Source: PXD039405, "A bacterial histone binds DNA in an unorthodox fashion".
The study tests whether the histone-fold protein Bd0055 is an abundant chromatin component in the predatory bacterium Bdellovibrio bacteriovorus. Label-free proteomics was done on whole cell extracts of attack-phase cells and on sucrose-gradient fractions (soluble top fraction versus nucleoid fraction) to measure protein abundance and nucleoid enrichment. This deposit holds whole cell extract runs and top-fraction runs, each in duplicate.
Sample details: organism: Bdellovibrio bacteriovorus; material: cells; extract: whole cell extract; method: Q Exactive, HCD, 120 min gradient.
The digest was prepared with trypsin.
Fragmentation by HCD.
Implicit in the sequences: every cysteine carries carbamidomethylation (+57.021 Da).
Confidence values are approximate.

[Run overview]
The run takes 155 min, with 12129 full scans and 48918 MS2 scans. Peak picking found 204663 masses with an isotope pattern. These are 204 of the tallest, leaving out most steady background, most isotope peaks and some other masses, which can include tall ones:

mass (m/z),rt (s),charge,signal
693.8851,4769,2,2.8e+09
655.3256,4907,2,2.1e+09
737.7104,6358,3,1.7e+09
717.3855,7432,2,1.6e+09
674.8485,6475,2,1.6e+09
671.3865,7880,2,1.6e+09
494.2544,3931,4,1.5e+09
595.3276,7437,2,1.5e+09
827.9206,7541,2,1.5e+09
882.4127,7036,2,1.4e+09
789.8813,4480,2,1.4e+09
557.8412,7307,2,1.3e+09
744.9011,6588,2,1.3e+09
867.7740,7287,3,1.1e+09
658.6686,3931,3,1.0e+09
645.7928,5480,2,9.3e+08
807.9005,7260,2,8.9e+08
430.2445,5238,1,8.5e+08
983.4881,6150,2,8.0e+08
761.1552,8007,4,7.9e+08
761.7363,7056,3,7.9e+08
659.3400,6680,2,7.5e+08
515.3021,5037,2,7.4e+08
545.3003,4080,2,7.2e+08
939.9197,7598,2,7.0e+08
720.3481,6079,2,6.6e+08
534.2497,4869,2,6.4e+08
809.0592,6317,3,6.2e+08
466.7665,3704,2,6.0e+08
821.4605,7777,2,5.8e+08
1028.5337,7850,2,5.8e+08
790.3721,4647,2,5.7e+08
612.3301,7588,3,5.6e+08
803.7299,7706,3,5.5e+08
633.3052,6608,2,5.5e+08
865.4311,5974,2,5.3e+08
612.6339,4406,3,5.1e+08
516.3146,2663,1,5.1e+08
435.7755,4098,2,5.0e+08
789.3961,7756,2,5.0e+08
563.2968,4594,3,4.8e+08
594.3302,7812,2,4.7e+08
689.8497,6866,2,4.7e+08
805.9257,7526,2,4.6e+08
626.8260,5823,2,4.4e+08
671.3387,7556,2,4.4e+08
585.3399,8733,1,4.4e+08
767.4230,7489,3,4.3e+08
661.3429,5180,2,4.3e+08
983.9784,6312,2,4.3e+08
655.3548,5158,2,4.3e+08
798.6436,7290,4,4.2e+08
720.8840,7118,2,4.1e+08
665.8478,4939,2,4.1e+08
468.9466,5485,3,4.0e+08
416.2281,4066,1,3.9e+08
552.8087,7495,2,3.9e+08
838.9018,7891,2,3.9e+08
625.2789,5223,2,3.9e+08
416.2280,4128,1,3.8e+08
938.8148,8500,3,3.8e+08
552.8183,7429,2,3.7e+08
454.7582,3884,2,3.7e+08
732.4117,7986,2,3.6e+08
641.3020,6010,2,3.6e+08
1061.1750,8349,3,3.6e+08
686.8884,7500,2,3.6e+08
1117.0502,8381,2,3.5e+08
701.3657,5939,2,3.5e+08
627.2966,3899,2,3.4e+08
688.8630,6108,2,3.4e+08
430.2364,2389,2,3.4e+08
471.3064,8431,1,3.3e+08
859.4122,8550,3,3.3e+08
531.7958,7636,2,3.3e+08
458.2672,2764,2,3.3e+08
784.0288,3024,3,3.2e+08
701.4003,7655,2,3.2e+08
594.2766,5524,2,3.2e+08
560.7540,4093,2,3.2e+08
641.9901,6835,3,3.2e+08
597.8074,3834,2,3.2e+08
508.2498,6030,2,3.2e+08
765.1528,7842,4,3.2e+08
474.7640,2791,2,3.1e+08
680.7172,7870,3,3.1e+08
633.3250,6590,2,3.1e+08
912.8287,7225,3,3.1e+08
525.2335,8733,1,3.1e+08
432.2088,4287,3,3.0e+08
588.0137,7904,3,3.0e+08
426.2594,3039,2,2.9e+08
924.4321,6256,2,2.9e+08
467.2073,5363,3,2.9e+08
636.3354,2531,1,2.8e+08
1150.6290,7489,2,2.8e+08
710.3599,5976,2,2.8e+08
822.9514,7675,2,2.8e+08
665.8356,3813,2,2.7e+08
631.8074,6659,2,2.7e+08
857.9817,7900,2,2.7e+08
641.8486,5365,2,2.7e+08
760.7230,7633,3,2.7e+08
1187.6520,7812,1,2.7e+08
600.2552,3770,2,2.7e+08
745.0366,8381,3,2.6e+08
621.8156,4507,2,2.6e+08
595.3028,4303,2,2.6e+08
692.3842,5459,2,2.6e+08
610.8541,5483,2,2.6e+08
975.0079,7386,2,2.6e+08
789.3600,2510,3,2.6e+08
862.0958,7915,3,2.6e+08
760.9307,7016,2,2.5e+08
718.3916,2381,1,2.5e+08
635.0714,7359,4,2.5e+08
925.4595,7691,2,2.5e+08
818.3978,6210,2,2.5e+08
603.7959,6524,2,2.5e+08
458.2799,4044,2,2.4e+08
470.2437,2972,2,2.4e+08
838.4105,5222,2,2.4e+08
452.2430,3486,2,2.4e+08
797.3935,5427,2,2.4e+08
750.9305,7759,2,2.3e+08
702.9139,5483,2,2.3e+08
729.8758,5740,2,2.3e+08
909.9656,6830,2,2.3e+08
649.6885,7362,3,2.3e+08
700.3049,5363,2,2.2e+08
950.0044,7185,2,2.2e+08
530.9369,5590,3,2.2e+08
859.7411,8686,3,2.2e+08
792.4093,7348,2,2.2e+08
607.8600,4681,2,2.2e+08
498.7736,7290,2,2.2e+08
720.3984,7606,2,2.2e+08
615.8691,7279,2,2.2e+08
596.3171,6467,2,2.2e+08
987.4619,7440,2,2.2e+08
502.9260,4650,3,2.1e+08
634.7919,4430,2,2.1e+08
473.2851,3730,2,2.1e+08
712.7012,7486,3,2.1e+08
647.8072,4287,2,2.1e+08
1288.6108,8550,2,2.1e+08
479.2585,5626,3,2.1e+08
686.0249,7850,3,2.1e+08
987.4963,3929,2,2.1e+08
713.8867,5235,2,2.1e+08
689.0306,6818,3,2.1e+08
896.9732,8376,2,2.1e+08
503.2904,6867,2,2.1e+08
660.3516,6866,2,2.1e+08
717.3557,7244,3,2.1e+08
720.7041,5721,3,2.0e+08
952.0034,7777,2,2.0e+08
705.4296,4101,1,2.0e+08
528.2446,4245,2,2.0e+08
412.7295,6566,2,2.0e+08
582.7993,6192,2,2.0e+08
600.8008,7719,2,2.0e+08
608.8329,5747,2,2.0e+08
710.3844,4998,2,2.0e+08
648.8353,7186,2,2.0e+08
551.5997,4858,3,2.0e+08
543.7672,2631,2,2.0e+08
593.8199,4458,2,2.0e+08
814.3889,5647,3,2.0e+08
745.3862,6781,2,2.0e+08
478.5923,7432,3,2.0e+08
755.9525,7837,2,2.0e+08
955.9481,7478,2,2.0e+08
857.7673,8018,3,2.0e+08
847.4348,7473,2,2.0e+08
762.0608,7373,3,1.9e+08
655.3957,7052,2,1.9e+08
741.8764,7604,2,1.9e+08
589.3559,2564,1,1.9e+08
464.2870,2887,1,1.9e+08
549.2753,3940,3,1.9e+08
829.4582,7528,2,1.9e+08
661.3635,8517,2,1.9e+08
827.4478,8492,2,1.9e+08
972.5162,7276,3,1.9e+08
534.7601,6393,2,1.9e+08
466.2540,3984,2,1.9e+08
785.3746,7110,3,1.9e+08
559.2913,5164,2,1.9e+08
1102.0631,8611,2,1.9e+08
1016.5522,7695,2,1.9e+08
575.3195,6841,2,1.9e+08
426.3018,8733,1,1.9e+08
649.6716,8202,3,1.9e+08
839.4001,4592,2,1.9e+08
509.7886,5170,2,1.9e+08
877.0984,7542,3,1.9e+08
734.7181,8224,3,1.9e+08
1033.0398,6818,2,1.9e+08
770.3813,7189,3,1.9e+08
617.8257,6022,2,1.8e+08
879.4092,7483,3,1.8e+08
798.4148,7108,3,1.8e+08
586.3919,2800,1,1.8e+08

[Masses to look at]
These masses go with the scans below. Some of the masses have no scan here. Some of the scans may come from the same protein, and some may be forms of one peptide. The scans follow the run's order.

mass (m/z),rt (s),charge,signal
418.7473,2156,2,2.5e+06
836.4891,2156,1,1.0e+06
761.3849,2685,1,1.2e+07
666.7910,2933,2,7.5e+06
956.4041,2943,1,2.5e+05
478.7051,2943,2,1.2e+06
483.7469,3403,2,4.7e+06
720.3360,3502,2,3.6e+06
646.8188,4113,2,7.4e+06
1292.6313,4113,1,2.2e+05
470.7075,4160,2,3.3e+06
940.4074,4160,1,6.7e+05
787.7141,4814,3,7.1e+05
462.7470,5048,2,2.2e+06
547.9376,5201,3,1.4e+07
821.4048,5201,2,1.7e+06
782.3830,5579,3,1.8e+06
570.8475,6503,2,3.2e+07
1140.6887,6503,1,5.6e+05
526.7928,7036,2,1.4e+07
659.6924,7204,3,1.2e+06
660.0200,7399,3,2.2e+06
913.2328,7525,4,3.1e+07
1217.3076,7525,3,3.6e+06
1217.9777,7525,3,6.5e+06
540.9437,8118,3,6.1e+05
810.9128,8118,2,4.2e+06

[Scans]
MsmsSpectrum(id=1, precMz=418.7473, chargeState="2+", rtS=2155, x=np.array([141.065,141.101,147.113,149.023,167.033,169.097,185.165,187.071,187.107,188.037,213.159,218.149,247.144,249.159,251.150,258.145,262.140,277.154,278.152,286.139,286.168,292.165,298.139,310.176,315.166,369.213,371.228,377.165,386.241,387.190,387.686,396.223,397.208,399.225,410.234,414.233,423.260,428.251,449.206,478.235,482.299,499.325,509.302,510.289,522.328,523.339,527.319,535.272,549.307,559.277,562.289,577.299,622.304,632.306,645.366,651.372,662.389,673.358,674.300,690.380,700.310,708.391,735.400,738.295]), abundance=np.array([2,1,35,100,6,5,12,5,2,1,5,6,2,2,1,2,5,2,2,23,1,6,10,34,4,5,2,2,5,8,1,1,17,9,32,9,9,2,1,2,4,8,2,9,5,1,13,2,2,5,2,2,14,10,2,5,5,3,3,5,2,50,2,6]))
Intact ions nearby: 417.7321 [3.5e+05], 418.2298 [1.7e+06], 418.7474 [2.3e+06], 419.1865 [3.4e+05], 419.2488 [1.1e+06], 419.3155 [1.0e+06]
Fragment assignments: {"147.11": "y1", "169.10": "b2-17", "185.17": "internal VI-28", "187.07": "internal GE", "213.16": "internal VI", "249.16": "internal IY-28", "277.15": "internal IY", "286.14": "internal GEV", "292.17": "y2-18", "298.14": "b3-17", "310.18": "y2", "315.17": "b3", "386.24": "a4", "396.22": "b4-18", "397.21": "b4-17", "399.23": "internal GEVI", "410.23": "precursor-17^2", "414.23": "b4", "423.26": "y3", "499.33": "a5", "509.30": "b5-18", "510.29": "b5-17", "522.33": "y4", "527.32": "b5", "651.37": "y5", "662.39": "a6", "673.36": "b6-17", "690.38": "b6", "708.39": "y6"}
Rank 1: KGEVIYK - 0.99
From: Putative regulatory protein (Bd2879, Q6MJA2)

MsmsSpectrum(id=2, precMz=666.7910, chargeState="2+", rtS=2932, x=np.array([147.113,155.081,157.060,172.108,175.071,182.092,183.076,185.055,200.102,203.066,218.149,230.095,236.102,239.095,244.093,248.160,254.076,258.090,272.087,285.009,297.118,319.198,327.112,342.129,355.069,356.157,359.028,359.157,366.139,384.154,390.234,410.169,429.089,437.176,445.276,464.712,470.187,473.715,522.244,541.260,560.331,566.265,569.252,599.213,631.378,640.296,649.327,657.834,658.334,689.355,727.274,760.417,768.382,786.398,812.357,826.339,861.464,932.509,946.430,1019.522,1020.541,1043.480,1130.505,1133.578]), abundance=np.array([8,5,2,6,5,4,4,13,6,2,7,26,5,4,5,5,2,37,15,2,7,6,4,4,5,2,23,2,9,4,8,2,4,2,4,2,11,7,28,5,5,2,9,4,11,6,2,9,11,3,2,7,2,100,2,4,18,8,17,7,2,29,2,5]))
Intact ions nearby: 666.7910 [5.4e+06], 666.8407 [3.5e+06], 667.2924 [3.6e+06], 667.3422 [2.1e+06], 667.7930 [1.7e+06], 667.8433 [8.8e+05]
Fragment assignments: {"147.11": "y1", "175.07": "a2", "185.06": "b2-18", "203.07": "b2", "218.15": "y2", "230.10": "internal PC-28", "244.09": "internal DQ", "258.09": "internal PC", "272.09": "b3-18", "342.13": "internal PED", "445.28": "y4", "464.71": "y8-18^2", "470.19": "internal PEDQ", "473.72": "y8^2", "522.24": "y9^2", "569.25": "internal PEDQV", "599.21": "internal PCPED", "640.30": "internal PEDQVA", "727.27": "internal PCPEDQ", "768.38": "y7-18", "786.40": "y7", "946.43": "y8", "1043.48": "y9", "1130.51": "y10"}
Rank 1: DSSPCPEDQVAK - 0.99
From: Putative regulatory protein (Bd2879, Q6MJA2)
Likely interfering peptide: QANSATEAGLAATK, 2+, precursor 666.84. Ions: b2 200.10, y2 248.16, y3 319.20, y4 390.23, y7 631.38, y8 760.42, y9 861.46, y10 932.51, y12 1133.58

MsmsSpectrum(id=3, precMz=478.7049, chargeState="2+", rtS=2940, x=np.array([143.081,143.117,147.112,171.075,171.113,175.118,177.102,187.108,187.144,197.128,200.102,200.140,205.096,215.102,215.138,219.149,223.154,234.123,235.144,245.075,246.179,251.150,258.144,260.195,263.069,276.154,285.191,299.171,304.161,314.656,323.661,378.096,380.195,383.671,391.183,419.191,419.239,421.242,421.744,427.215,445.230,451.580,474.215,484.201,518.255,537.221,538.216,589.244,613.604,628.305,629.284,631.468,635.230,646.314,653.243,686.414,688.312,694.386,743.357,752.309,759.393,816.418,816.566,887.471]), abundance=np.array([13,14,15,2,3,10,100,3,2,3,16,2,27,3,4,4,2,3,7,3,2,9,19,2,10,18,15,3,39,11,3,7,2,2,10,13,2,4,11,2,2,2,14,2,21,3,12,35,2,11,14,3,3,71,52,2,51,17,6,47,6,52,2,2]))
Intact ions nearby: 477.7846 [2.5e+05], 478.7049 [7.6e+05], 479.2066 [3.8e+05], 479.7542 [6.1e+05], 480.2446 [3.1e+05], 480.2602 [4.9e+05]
Fragment assignments: {"147.11": "y1", "177.10": "a2", "187.11": "internal VD-28", "205.10": "b2", "215.10": "internal VD", "245.08": "internal DE", "258.14": "y2-18", "263.07": "internal DM(ox)", "276.15": "y2", "304.16": "b3", "378.10": "internal DM(ox)D", "391.18": "y3", "419.19": "b4", "474.22": "y4-64", "538.22": "y4", "589.24": "y5-64", "635.23": "y5-18", "653.24": "y5", "688.31": "y6-64", "752.31": "y6"}
Rank 1: GFVDM(ox)DEK - 0.99
From: Putative regulatory protein (Bd2879, Q6MJA2)

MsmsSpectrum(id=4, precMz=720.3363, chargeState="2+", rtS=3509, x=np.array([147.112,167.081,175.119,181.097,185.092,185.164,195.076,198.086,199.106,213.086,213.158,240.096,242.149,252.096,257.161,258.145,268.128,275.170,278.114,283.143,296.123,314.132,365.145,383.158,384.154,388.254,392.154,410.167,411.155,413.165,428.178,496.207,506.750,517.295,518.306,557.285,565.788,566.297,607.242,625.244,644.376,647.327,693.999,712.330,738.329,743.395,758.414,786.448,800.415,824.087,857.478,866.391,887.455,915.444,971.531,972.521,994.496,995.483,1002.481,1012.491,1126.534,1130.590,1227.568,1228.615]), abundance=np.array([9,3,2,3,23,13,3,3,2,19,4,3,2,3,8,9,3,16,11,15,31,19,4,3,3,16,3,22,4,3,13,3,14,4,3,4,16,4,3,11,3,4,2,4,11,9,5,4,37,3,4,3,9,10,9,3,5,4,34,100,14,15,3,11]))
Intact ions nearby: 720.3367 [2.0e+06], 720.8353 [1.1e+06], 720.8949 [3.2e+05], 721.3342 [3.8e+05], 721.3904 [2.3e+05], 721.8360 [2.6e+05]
Fragment assignments: {"147.11": "y1", "181.10": "internal PT-18", "185.09": "a2", "195.08": "b2-18", "199.11": "internal PT", "213.09": "b2", "242.15": "internal IQ", "257.16": "y2-18", "258.15": "y2-17", "275.17": "y2", "296.12": "b3-18", "314.13": "b3", "388.25": "y3", "410.17": "b4-18", "411.16": "b4-17", "413.17": "internal GPEE", "428.18": "b4", "506.75": "y9^2", "517.30": "y4", "625.24": "internal PDGPEE", "743.40": "y6", "800.42": "y7", "915.44": "y8", "1012.49": "y9", "1126.53": "y10", "1227.57": "y11"}
Rank 1: DPTNPDGPEEIQK - 0.99
From: Putative regulatory protein (Bd2879, Q6MJA2)

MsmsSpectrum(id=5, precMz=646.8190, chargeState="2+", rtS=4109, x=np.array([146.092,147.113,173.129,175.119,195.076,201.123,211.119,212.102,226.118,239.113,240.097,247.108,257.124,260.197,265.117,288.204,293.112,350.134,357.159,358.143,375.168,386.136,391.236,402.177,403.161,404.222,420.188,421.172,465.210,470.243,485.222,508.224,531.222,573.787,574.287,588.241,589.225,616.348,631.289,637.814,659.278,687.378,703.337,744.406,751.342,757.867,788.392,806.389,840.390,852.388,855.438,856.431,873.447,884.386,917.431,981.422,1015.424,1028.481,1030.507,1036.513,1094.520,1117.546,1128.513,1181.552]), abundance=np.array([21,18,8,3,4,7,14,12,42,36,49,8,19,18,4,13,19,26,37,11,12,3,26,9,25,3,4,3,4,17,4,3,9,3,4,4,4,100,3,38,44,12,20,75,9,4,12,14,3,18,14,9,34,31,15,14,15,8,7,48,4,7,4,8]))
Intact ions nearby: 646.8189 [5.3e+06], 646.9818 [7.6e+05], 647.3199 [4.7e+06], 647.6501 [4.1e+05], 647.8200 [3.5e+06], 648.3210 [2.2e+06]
Fragment assignments: {"147.11": "y1", "226.12": "internal PQ", "239.11": "b2-18", "240.10": "b2-17", "257.12": "b2", "260.20": "y2", "265.12": "internal YE-28", "293.11": "internal YE", "350.13": "internal YEG", "357.16": "internal PQM", "391.24": "y3", "402.18": "b3-18", "403.16": "b3-17", "420.19": "b3", "421.17": "internal QYE", "470.24": "internal PQML", "531.22": "b4-18", "573.79": "y10-18^2", "574.29": "y10-18^2 M+1", "588.24": "b5-18", "589.23": "b5-17", "616.35": "y5", "637.81": "precursor-18^2", "659.28": "b6-18", "687.38": "y6", "744.41": "y7", "855.44": "y8-18", "856.43": "y8-17", "873.45": "y8", "884.39": "b8-18", "1015.42": "b9-18", "1036.51": "y9", "1128.51": "b10-18"}
Rank 1: QQYEGAPQMLK - 0.99
From: Putative regulatory protein (Bd2879, Q6MJA2)
Likely interfering peptide: QGAAPPEFISTHPSDQTR, 3+, precursor 646.98. Ions: y1 175.12, y3 404.22, y6 703.34, y7 840.39, y9 1028.48

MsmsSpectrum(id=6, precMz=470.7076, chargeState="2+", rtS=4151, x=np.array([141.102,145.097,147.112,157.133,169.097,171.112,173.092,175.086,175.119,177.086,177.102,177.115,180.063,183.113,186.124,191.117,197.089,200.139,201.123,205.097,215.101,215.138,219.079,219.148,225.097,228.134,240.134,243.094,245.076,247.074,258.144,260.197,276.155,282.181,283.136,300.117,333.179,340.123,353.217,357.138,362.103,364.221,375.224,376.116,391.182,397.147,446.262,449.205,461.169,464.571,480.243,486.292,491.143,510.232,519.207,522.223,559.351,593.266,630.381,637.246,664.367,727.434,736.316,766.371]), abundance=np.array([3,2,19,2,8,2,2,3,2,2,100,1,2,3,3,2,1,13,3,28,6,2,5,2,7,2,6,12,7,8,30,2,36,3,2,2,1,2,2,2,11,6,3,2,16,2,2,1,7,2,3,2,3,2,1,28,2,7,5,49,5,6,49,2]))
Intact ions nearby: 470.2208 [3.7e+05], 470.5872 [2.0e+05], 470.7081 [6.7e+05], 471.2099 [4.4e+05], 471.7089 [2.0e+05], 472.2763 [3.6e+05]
Against scan 3, the neutral mass is about 15.99 Da lighter. The peaks in common include scan 3's b2, y1, y2 and y3. Moved by the same mass: that scan's y4 to 522.22, y5 to 637.25, y6 to 736.32.
Fragment assignments: {"147.11": "y1", "177.10": "a2", "205.10": "b2", "215.10": "internal VD", "219.08": "internal DM-28", "245.08": "internal DE", "247.07": "internal DM", "258.14": "y2-18", "276.16": "y2", "362.10": "internal DMD", "376.12": "internal MDE", "391.18": "y3", "461.17": "internal VDMD", "491.14": "internal DMDE", "522.22": "y4", "637.25": "y5", "736.32": "y6"}
Rank 1: GFVDMDEK - 0.99
From: Putative regulatory protein (Bd2879, Q6MJA2)

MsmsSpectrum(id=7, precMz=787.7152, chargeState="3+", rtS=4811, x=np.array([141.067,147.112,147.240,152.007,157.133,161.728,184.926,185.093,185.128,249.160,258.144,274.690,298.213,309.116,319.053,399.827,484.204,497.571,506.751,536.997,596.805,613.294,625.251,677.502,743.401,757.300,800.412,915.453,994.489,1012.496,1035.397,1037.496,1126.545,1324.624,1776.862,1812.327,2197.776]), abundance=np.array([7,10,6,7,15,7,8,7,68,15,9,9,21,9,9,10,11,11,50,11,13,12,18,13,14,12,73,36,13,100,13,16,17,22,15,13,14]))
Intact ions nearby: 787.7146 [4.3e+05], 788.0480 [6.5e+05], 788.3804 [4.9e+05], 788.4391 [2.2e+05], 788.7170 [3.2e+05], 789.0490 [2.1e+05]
Compared with scan 4, the neutral mass is about 921.47 Da heavier. Recurring here: that scan's y1, y6, y7, y8, y9, y9^2 and y10.
Fragment assignments: {"147.11": "y1", "157.13": "a2", "185.13": "b2", "258.14": "y2-17", "298.21": "b3", "506.75": "y9^2", "625.25": "internal PDGPEE", "743.40": "y6", "800.41": "y7", "915.45": "y8", "994.49": "y9-18", "1012.50": "y9", "1037.50": "b9", "1126.55": "y10", "1324.62": "y12"}
Rank 1: LALYEM(ox)GKDPTNPDGPEEIQK - 0.90
From: Putative regulatory protein (Bd2879, Q6MJA2)

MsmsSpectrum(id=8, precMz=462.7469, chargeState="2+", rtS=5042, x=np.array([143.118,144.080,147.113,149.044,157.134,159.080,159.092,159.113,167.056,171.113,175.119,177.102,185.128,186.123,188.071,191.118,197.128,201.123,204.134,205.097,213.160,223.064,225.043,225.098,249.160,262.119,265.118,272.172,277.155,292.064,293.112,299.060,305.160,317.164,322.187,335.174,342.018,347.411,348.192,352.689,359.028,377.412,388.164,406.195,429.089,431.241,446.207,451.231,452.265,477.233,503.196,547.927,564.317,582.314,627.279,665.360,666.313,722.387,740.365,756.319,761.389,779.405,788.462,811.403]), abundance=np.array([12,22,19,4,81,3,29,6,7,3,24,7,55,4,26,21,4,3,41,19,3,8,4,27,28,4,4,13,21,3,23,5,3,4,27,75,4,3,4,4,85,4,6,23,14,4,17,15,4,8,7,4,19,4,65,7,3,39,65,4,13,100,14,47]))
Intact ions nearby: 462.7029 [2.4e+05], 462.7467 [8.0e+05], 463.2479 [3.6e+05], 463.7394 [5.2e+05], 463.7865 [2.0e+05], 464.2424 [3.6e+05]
Fragment assignments: {"147.11": "y1", "157.13": "a2", "185.13": "b2", "186.12": "y2-18", "204.13": "y2", "317.16": "y3-18", "335.17": "y3", "348.19": "internal ALY", "406.20": "internal LYE", "446.21": "y4-18", "477.23": "internal ALYE", "627.28": "y5", "740.37": "y6", "811.40": "y7"}
Rank 1: LALYEMGK - 0.99
From: Putative regulatory protein (Bd2879, Q6MJA2)

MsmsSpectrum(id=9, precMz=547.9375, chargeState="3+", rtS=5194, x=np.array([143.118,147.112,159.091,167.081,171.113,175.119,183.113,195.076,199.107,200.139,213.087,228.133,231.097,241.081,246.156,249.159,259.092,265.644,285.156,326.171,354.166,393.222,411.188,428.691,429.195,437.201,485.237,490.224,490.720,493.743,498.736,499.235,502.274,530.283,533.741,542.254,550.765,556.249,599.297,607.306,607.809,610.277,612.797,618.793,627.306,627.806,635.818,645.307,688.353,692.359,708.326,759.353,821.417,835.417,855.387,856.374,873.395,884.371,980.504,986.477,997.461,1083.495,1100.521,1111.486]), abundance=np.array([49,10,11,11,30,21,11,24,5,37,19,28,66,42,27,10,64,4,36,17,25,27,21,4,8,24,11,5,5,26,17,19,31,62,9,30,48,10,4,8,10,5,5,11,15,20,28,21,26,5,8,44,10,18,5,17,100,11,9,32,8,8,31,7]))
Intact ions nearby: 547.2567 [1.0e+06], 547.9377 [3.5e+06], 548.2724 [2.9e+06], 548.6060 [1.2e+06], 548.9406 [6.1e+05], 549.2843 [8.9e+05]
Fragment assignments: {"143.12": "internal IG-28", "171.11": "internal IG", "175.12": "y1", "200.14": "internal IN-28", "228.13": "internal IN", "231.10": "a2", "241.08": "b2-18", "246.16": "y2", "259.09": "b2", "265.64": "y4^2", "285.16": "internal GIN", "354.17": "b3-18", "393.22": "y3", "411.19": "b4-18", "428.69": "y7-17^2", "429.20": "b4", "437.20": "y7^2", "493.74": "y8^2", "530.28": "y4", "550.77": "y9^2", "607.31": "y10^2", "607.81": "y10^2 M+1", "635.82": "y11^2", "645.31": "y5", "692.36": "y12^2", "759.35": "y6", "855.39": "y7-18", "856.37": "y7-17", "873.40": "y7", "986.48": "y8", "1083.50": "y9-17", "1100.52": "y9"}
Rank 1: EEIGINLNNDHFAR - 0.99
From: Putative regulatory protein (Bd2879, Q6MJA2)

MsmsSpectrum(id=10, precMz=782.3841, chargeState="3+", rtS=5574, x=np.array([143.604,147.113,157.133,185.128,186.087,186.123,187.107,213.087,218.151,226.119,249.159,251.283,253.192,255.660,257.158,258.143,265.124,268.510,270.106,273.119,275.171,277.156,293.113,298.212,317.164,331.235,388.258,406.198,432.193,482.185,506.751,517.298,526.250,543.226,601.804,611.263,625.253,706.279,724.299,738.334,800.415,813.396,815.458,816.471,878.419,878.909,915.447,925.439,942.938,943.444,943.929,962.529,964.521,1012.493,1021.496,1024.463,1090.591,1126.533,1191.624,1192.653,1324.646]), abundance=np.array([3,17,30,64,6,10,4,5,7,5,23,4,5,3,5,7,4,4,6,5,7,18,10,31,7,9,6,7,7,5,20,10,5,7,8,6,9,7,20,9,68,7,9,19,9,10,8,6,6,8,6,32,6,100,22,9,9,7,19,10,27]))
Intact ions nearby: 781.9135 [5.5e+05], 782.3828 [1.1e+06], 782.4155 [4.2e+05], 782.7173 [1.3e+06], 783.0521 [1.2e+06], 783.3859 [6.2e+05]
Relative to scan 7, this peptide measures about 15.99 Da lighter. Shared peaks include that scan's b3, y1, y7, y8, y9, y9^2, y10 and y12. Shifted by that mass: scan 7's b9 to 1021.50.
Fragment assignments: {"147.11": "y1", "157.13": "a2", "185.13": "b2", "186.12": "internal GK", "213.09": "internal DP", "249.16": "internal LY-28", "258.14": "y2-17", "270.11": "internal PDG", "275.17": "y2", "277.16": "internal LY", "293.11": "internal YE", "298.21": "b3", "317.16": "internal MGK", "388.26": "y3", "406.20": "internal LYE", "432.19": "internal MGKD", "506.75": "y9^2", "517.30": "y4", "800.42": "y7", "878.42": "y16^2", "915.45": "y8", "942.94": "y17^2", "943.44": "y17^2 M+1", "1012.49": "y9", "1021.50": "b9", "1024.46": "y18^2", "1126.53": "y10", "1324.65": "y12"}
Rank 1: LALYEMGKDPTNPDGPEEIQK - 0.99
From: Putative regulatory protein (Bd2879, Q6MJA2)

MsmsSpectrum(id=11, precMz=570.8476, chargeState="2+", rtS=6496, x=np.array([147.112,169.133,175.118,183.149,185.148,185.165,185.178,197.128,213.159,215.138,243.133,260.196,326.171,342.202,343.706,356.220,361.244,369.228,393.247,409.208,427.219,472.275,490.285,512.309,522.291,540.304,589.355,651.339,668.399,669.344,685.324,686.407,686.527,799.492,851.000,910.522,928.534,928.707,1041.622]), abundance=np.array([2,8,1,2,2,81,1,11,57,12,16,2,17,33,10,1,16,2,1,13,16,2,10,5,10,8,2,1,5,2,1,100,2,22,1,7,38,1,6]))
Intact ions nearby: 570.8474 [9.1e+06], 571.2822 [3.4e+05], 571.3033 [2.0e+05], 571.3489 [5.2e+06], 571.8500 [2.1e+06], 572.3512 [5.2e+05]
Fragment assignments: {"147.11": "y1", "169.13": "internal PV-28", "185.17": "a2", "197.13": "internal PV", "213.16": "b2", "215.14": "internal TL", "243.13": "internal LE", "260.20": "y2", "326.17": "internal PVE", "342.20": "b3", "343.71": "y6^2", "356.22": "internal LEI", "361.24": "y3", "427.22": "internal PVET", "472.28": "y4-18", "490.29": "y4", "512.31": "y9-18^2", "540.30": "internal PVETL", "589.36": "y5", "668.40": "y6-18", "686.41": "y6", "799.49": "y7", "910.52": "y8-18", "928.53": "y8", "1041.62": "y9"}
Rank 1: VLEIPVETLK - 0.99
From: Putative regulatory protein (Bd2879, Q6MJA2)

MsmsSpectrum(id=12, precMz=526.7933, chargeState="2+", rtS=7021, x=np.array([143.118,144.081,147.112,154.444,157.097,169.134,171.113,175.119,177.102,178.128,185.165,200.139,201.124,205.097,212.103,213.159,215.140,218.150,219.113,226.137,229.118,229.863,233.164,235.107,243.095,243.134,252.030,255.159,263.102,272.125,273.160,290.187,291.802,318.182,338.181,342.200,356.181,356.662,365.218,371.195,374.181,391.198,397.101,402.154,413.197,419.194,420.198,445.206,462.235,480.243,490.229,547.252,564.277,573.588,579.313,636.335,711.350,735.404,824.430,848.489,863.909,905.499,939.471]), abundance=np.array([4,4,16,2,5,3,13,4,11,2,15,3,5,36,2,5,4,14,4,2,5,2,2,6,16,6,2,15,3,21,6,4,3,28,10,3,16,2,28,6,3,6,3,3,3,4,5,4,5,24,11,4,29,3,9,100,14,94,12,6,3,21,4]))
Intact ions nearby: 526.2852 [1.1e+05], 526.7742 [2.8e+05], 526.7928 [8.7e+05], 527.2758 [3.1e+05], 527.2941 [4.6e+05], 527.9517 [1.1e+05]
Fragment assignments: {"143.12": "internal GI-28", "147.11": "y1", "157.10": "internal VG", "171.11": "internal GI", "177.10": "a2", "185.17": "internal IV-28", "200.14": "y2-18", "201.12": "y2-17", "205.10": "b2", "213.16": "internal IV", "218.15": "y2", "219.11": "internal FA", "235.11": "internal DF-28", "263.10": "internal DF", "272.13": "internal GVD", "290.19": "a3", "318.18": "b3", "365.22": "y3", "371.20": "internal VGVD", "419.19": "internal GVDF", "462.24": "y4-18", "480.24": "y4", "579.31": "y5", "636.34": "y6", "735.40": "y7", "848.49": "y8"}
Rank 1: FGIVGVDFAK - 0.99
From: Putative regulatory protein (Bd2879, Q6MJA2)
Likely interfering peptide: LDLFPEYR, 2+, precursor 526.77. Ions: y1 175.12, b2 229.12, y2 338.18, b3 342.20, y4 564.28, y5 711.35, y6 824.43

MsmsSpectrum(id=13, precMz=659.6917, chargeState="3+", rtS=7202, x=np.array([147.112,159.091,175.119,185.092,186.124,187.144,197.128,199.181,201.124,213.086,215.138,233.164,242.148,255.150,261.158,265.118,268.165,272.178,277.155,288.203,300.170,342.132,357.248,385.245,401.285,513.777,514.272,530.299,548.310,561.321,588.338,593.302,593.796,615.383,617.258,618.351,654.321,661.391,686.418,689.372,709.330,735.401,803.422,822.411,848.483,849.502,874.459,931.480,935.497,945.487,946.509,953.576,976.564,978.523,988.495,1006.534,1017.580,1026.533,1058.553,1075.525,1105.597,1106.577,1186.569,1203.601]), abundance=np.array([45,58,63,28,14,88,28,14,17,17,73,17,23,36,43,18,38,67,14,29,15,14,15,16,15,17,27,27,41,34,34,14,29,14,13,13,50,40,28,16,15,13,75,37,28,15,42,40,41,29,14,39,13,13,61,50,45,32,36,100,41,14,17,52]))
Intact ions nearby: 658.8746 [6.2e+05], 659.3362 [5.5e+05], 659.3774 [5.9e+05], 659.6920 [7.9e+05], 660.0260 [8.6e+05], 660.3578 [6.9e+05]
Fragment assignments: {"175.12": "y1", "187.14": "a2", "197.13": "b2-18", "215.14": "b2", "242.15": "internal IQ", "268.17": "b3-18", "277.16": "internal YL", "288.20": "y2", "357.25": "a4", "385.25": "b4", "401.29": "y3", "530.30": "b5-18", "548.31": "b5", "561.32": "y4", "593.30": "y11-18^2", "593.80": "y11-17^2", "661.39": "b6", "689.37": "y5", "803.42": "y6", "874.46": "y7", "931.48": "y8", "988.50": "y9", "1075.53": "y10", "1186.57": "y11-17", "1203.60": "y11"}
Rank 1: ITAVYLIQSGGANQCLIR - 0.99
From: Putative regulatory protein (Bd2879, Q6MJA2)

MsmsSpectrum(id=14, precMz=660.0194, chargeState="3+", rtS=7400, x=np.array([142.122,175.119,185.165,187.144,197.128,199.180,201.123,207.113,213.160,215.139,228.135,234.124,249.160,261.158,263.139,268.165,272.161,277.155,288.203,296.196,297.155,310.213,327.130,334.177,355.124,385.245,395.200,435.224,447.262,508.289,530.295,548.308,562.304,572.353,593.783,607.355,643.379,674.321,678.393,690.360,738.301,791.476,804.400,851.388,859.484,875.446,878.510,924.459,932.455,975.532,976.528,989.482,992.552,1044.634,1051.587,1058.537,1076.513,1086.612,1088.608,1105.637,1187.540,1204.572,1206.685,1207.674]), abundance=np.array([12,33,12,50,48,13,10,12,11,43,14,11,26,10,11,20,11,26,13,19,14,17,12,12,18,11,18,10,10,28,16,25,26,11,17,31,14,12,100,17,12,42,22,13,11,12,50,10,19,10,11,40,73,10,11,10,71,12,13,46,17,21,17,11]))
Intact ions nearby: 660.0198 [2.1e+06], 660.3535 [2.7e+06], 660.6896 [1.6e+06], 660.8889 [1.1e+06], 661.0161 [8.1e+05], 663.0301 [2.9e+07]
Against scan 13, the neutral mass is about 0.98 Da heavier. Shared peaks include that scan's b2, b4, b5, y1 and y2. Moved by the same mass: scan 13's y5 to 690.36, y6 to 804.40, y7 to 875.45, y8 to 932.46, y9 to 989.48.
Fragment assignments: {"175.12": "y1", "187.14": "a2", "197.13": "b2-18", "215.14": "b2", "268.17": "b3-18", "272.16": "internal TAV", "288.20": "y2", "334.18": "internal AVY", "385.25": "b4", "435.22": "internal TAVY", "447.26": "internal AVYL", "530.30": "b5-18", "548.31": "b5", "593.78": "y11-18^2", "643.38": "b6-18", "690.36": "y5", "804.40": "y6", "875.45": "y7", "932.46": "y8", "989.48": "y9", "1076.51": "y10", "1187.54": "y11-17", "1204.57": "y11"}
Rank 1: ITAVYLIQSGGANQ(deam)CLIR - 0.60; ITAVYLIQSGGAN(deam)QCLIR - 0.05
The doubt is over which residue is modified.
From: Putative regulatory protein (Bd2879, Q6MJA2), if the peptide is right

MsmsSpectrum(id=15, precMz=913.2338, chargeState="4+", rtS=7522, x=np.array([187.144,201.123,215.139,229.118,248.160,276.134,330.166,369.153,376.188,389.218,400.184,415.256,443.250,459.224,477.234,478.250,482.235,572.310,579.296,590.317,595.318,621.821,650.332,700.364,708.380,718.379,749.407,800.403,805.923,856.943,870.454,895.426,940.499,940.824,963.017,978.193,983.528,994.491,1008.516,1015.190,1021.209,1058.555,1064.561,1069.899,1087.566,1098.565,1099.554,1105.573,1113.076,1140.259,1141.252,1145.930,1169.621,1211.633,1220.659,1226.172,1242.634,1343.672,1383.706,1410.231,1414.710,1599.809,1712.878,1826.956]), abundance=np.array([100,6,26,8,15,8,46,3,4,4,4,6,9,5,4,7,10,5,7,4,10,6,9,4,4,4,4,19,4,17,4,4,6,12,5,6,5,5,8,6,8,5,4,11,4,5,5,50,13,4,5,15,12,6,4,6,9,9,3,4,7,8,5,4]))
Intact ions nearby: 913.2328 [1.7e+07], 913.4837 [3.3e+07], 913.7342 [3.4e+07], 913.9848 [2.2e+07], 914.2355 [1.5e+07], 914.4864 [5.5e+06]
Fragment assignments: {"187.14": "a2", "201.12": "internal ID-28", "215.14": "b2", "229.12": "internal ID", "248.16": "y2", "276.13": "internal FQ", "330.17": "b3", "369.15": "internal GSSH", "376.19": "internal DLF", "389.22": "internal LFQ", "400.18": "internal GDQV", "415.26": "a4", "443.25": "b4", "478.25": "y4", "572.31": "b5-18", "579.30": "y5", "590.32": "b5", "621.82": "y12^2", "650.33": "y6", "700.36": "b6-18", "718.38": "b6", "749.41": "y7", "800.40": "y16^2", "856.94": "y17^2", "940.50": "y28^3", "963.02": "y19^2", "978.19": "y29^3", "1008.52": "y10", "1069.90": "y31^3", "1087.57": "y11-18", "1105.57": "y11", "1113.08": "y22^2", "1145.93": "y33^3", "1169.62": "y23^2", "1226.17": "y24^2", "1242.63": "y12", "1343.67": "y13", "1410.23": "y28^2", "1414.71": "y14", "1599.81": "y16", "1712.88": "y17"}
Rank 1: TIDLFQLGSSHILGDQVILGQATHPTSAVATTETK - 0.99
From: Putative regulatory protein (Bd2879, Q6MJA2)

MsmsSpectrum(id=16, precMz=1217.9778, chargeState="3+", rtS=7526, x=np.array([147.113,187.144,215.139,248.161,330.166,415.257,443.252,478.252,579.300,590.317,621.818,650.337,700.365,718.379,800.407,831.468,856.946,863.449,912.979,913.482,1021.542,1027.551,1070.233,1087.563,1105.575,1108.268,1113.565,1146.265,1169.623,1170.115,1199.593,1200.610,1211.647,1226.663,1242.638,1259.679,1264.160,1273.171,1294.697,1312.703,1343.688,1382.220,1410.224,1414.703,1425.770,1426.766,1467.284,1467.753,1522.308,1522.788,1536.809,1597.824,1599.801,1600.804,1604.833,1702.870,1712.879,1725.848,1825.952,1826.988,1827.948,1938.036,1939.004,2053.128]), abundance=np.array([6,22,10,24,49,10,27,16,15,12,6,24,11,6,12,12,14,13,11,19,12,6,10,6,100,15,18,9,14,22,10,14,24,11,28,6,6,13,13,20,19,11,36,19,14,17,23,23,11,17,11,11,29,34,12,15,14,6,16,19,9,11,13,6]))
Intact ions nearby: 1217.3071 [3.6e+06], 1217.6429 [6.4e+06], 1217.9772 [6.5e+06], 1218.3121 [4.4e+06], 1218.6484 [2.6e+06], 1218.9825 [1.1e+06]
Fragment assignments: {"147.11": "y1", "187.14": "a2", "215.14": "b2", "248.16": "y2", "330.17": "b3", "415.26": "a4", "443.25": "b4", "478.25": "y4", "579.30": "y5", "590.32": "b5", "621.82": "y12^2", "650.34": "y6", "700.37": "b6-18", "718.38": "b6", "800.41": "y16^2", "831.47": "b7", "856.95": "y17^2", "863.45": "b16^2", "912.98": "b17^2", "913.48": "y18^2", "1087.56": "y11-18", "1105.58": "y11", "1169.62": "y23^2", "1170.12": "y23^2 M+1", "1199.59": "b11", "1211.65": "precursor-17^3", "1242.64": "y12", "1264.16": "b24-18^2", "1273.17": "b24^2", "1294.70": "y25^2", "1312.70": "b12", "1343.69": "y13", "1410.22": "y28^2", "1414.70": "y14", "1425.77": "b13", "1426.77": "b13 M+1", "1522.31": "y30-17^2", "1597.82": "b15", "1599.80": "y16", "1600.80": "y16 M+1", "1712.88": "y17", "1725.85": "b16", "1825.95": "y18", "1938.04": "b18", "2053.13": "y20"}
Rank 1: TIDLFQLGSSHILGDQVILGQATHPTSAVATTETK isolated at M+2 - 0.99
From: Putative regulatory protein (Bd2879, Q6MJA2)

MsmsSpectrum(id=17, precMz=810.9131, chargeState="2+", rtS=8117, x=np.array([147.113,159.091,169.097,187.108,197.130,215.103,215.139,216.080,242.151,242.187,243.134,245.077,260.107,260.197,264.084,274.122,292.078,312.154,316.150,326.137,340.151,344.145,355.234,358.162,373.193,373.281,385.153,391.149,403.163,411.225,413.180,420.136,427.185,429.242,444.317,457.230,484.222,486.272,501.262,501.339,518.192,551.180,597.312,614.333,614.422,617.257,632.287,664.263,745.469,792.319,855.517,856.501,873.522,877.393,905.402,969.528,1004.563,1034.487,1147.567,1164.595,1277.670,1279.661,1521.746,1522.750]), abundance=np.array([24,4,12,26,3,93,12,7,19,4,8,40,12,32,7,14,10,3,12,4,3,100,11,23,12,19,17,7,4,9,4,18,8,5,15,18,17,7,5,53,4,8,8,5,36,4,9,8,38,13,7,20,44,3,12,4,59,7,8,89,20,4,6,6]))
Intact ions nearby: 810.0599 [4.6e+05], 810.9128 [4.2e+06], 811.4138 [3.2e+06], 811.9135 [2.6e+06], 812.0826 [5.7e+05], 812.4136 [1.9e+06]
Fragment assignments: {"147.11": "y1", "187.11": "a2", "215.10": "b2", "215.14": "internal EL-28", "242.15": "internal LGA", "242.19": "y2-18", "243.13": "internal EL", "245.08": "internal DE", "260.11": "internal MQ", "260.20": "y2", "264.08": "internal CM-28", "274.12": "internal LC", "292.08": "internal CM", "316.15": "a3", "326.14": "b3-18", "340.15": "internal DEL-18", "344.15": "b3", "355.23": "internal LGAI", "358.16": "internal DEL", "373.19": "internal QML", "373.28": "y3", "385.15": "internal ELC-18", "391.15": "internal MQM", "403.16": "internal ELC", "420.14": "internal CMQ", "444.32": "y4", "457.23": "b4", "501.34": "y5", "518.19": "internal DELC", "551.18": "internal CMQM", "614.42": "y6", "617.26": "b5", "745.47": "y7", "856.50": "y8-17", "873.52": "y8", "1004.56": "y9", "1147.57": "y10-17", "1164.60": "y10", "1277.67": "y11", "1521.75": "y13", "1522.75": "y13 M+1"}
Rank 1: VDELCMQMLGAILK - 0.99
From: Putative regulatory protein (Bd2879, Q6MJA2)

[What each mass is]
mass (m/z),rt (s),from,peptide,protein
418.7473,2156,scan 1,KGEVIYK,Putative regulatory protein (Q6MJA2)
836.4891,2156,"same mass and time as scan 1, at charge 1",KGEVIYK,Putative regulatory protein (Q6MJA2)
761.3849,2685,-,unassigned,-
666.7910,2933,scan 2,DSSPCPEDQVAK,Putative regulatory protein (Q6MJA2)
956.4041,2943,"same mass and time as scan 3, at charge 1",GFVDM(ox)DEK,Putative regulatory protein (Q6MJA2)
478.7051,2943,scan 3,GFVDM(ox)DEK,Putative regulatory protein (Q6MJA2)
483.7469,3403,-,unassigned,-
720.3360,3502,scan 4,DPTNPDGPEEIQK,Putative regulatory protein (Q6MJA2)
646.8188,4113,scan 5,QQYEGAPQMLK,Putative regulatory protein (Q6MJA2)
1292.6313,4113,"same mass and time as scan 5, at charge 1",QQYEGAPQMLK,Putative regulatory protein (Q6MJA2)
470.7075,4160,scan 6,GFVDMDEK,Putative regulatory protein (Q6MJA2)
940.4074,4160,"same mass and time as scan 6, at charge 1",GFVDMDEK,Putative regulatory protein (Q6MJA2)
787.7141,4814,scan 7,LALYEM(ox)GKDPTNPDGPEEIQK,Putative regulatory protein (Q6MJA2)
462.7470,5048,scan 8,LALYEMGK,Putative regulatory protein (Q6MJA2)
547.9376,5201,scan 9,EEIGINLNNDHFAR,Putative regulatory protein (Q6MJA2)
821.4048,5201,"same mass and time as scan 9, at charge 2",EEIGINLNNDHFAR,Putative regulatory protein (Q6MJA2)
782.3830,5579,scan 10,LALYEMGKDPTNPDGPEEIQK,Putative regulatory protein (Q6MJA2)
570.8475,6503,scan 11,VLEIPVETLK,Putative regulatory protein (Q6MJA2)
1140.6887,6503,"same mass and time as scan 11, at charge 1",VLEIPVETLK,Putative regulatory protein (Q6MJA2)
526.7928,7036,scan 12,FGIVGVDFAK,Putative regulatory protein (Q6MJA2)
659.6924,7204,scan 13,ITAVYLIQSGGANQCLIR,Putative regulatory protein (Q6MJA2)
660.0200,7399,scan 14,ITAVYLIQSGGANQ(deam)CLIR (uncertain),"Putative regulatory protein (Q6MJA2), if the peptide is right"
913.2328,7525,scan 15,TIDLFQLGSSHILGDQVILGQATHPTSAVATTETK,Putative regulatory protein (Q6MJA2)
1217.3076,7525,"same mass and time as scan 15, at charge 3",TIDLFQLGSSHILGDQVILGQATHPTSAVATTETK,Putative regulatory protein (Q6MJA2)
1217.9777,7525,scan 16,TIDLFQLGSSHILGDQVILGQATHPTSAVATTETK isolated at M+2,Putative regulatory protein (Q6MJA2)
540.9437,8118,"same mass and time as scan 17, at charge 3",VDELCMQMLGAILK,Putative regulatory protein (Q6MJA2)
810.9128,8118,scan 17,VDELCMQMLGAILK,Putative regulatory protein (Q6MJA2)

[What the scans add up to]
- Scans 1, 2, 3, 4, 5, 6, 7, 8, 9, 10, 11, 12, 13, 15, 16 and 17: 13 peptides of Putative regulatory protein (Bd2879, Q6MJA2). These scans cover residues 8-14, 19-36, 40-95, 120-131, 186-206, 237-250, 260-269, 276-289 and 335-342 of its 380 residues. Scan 14 may belong here too.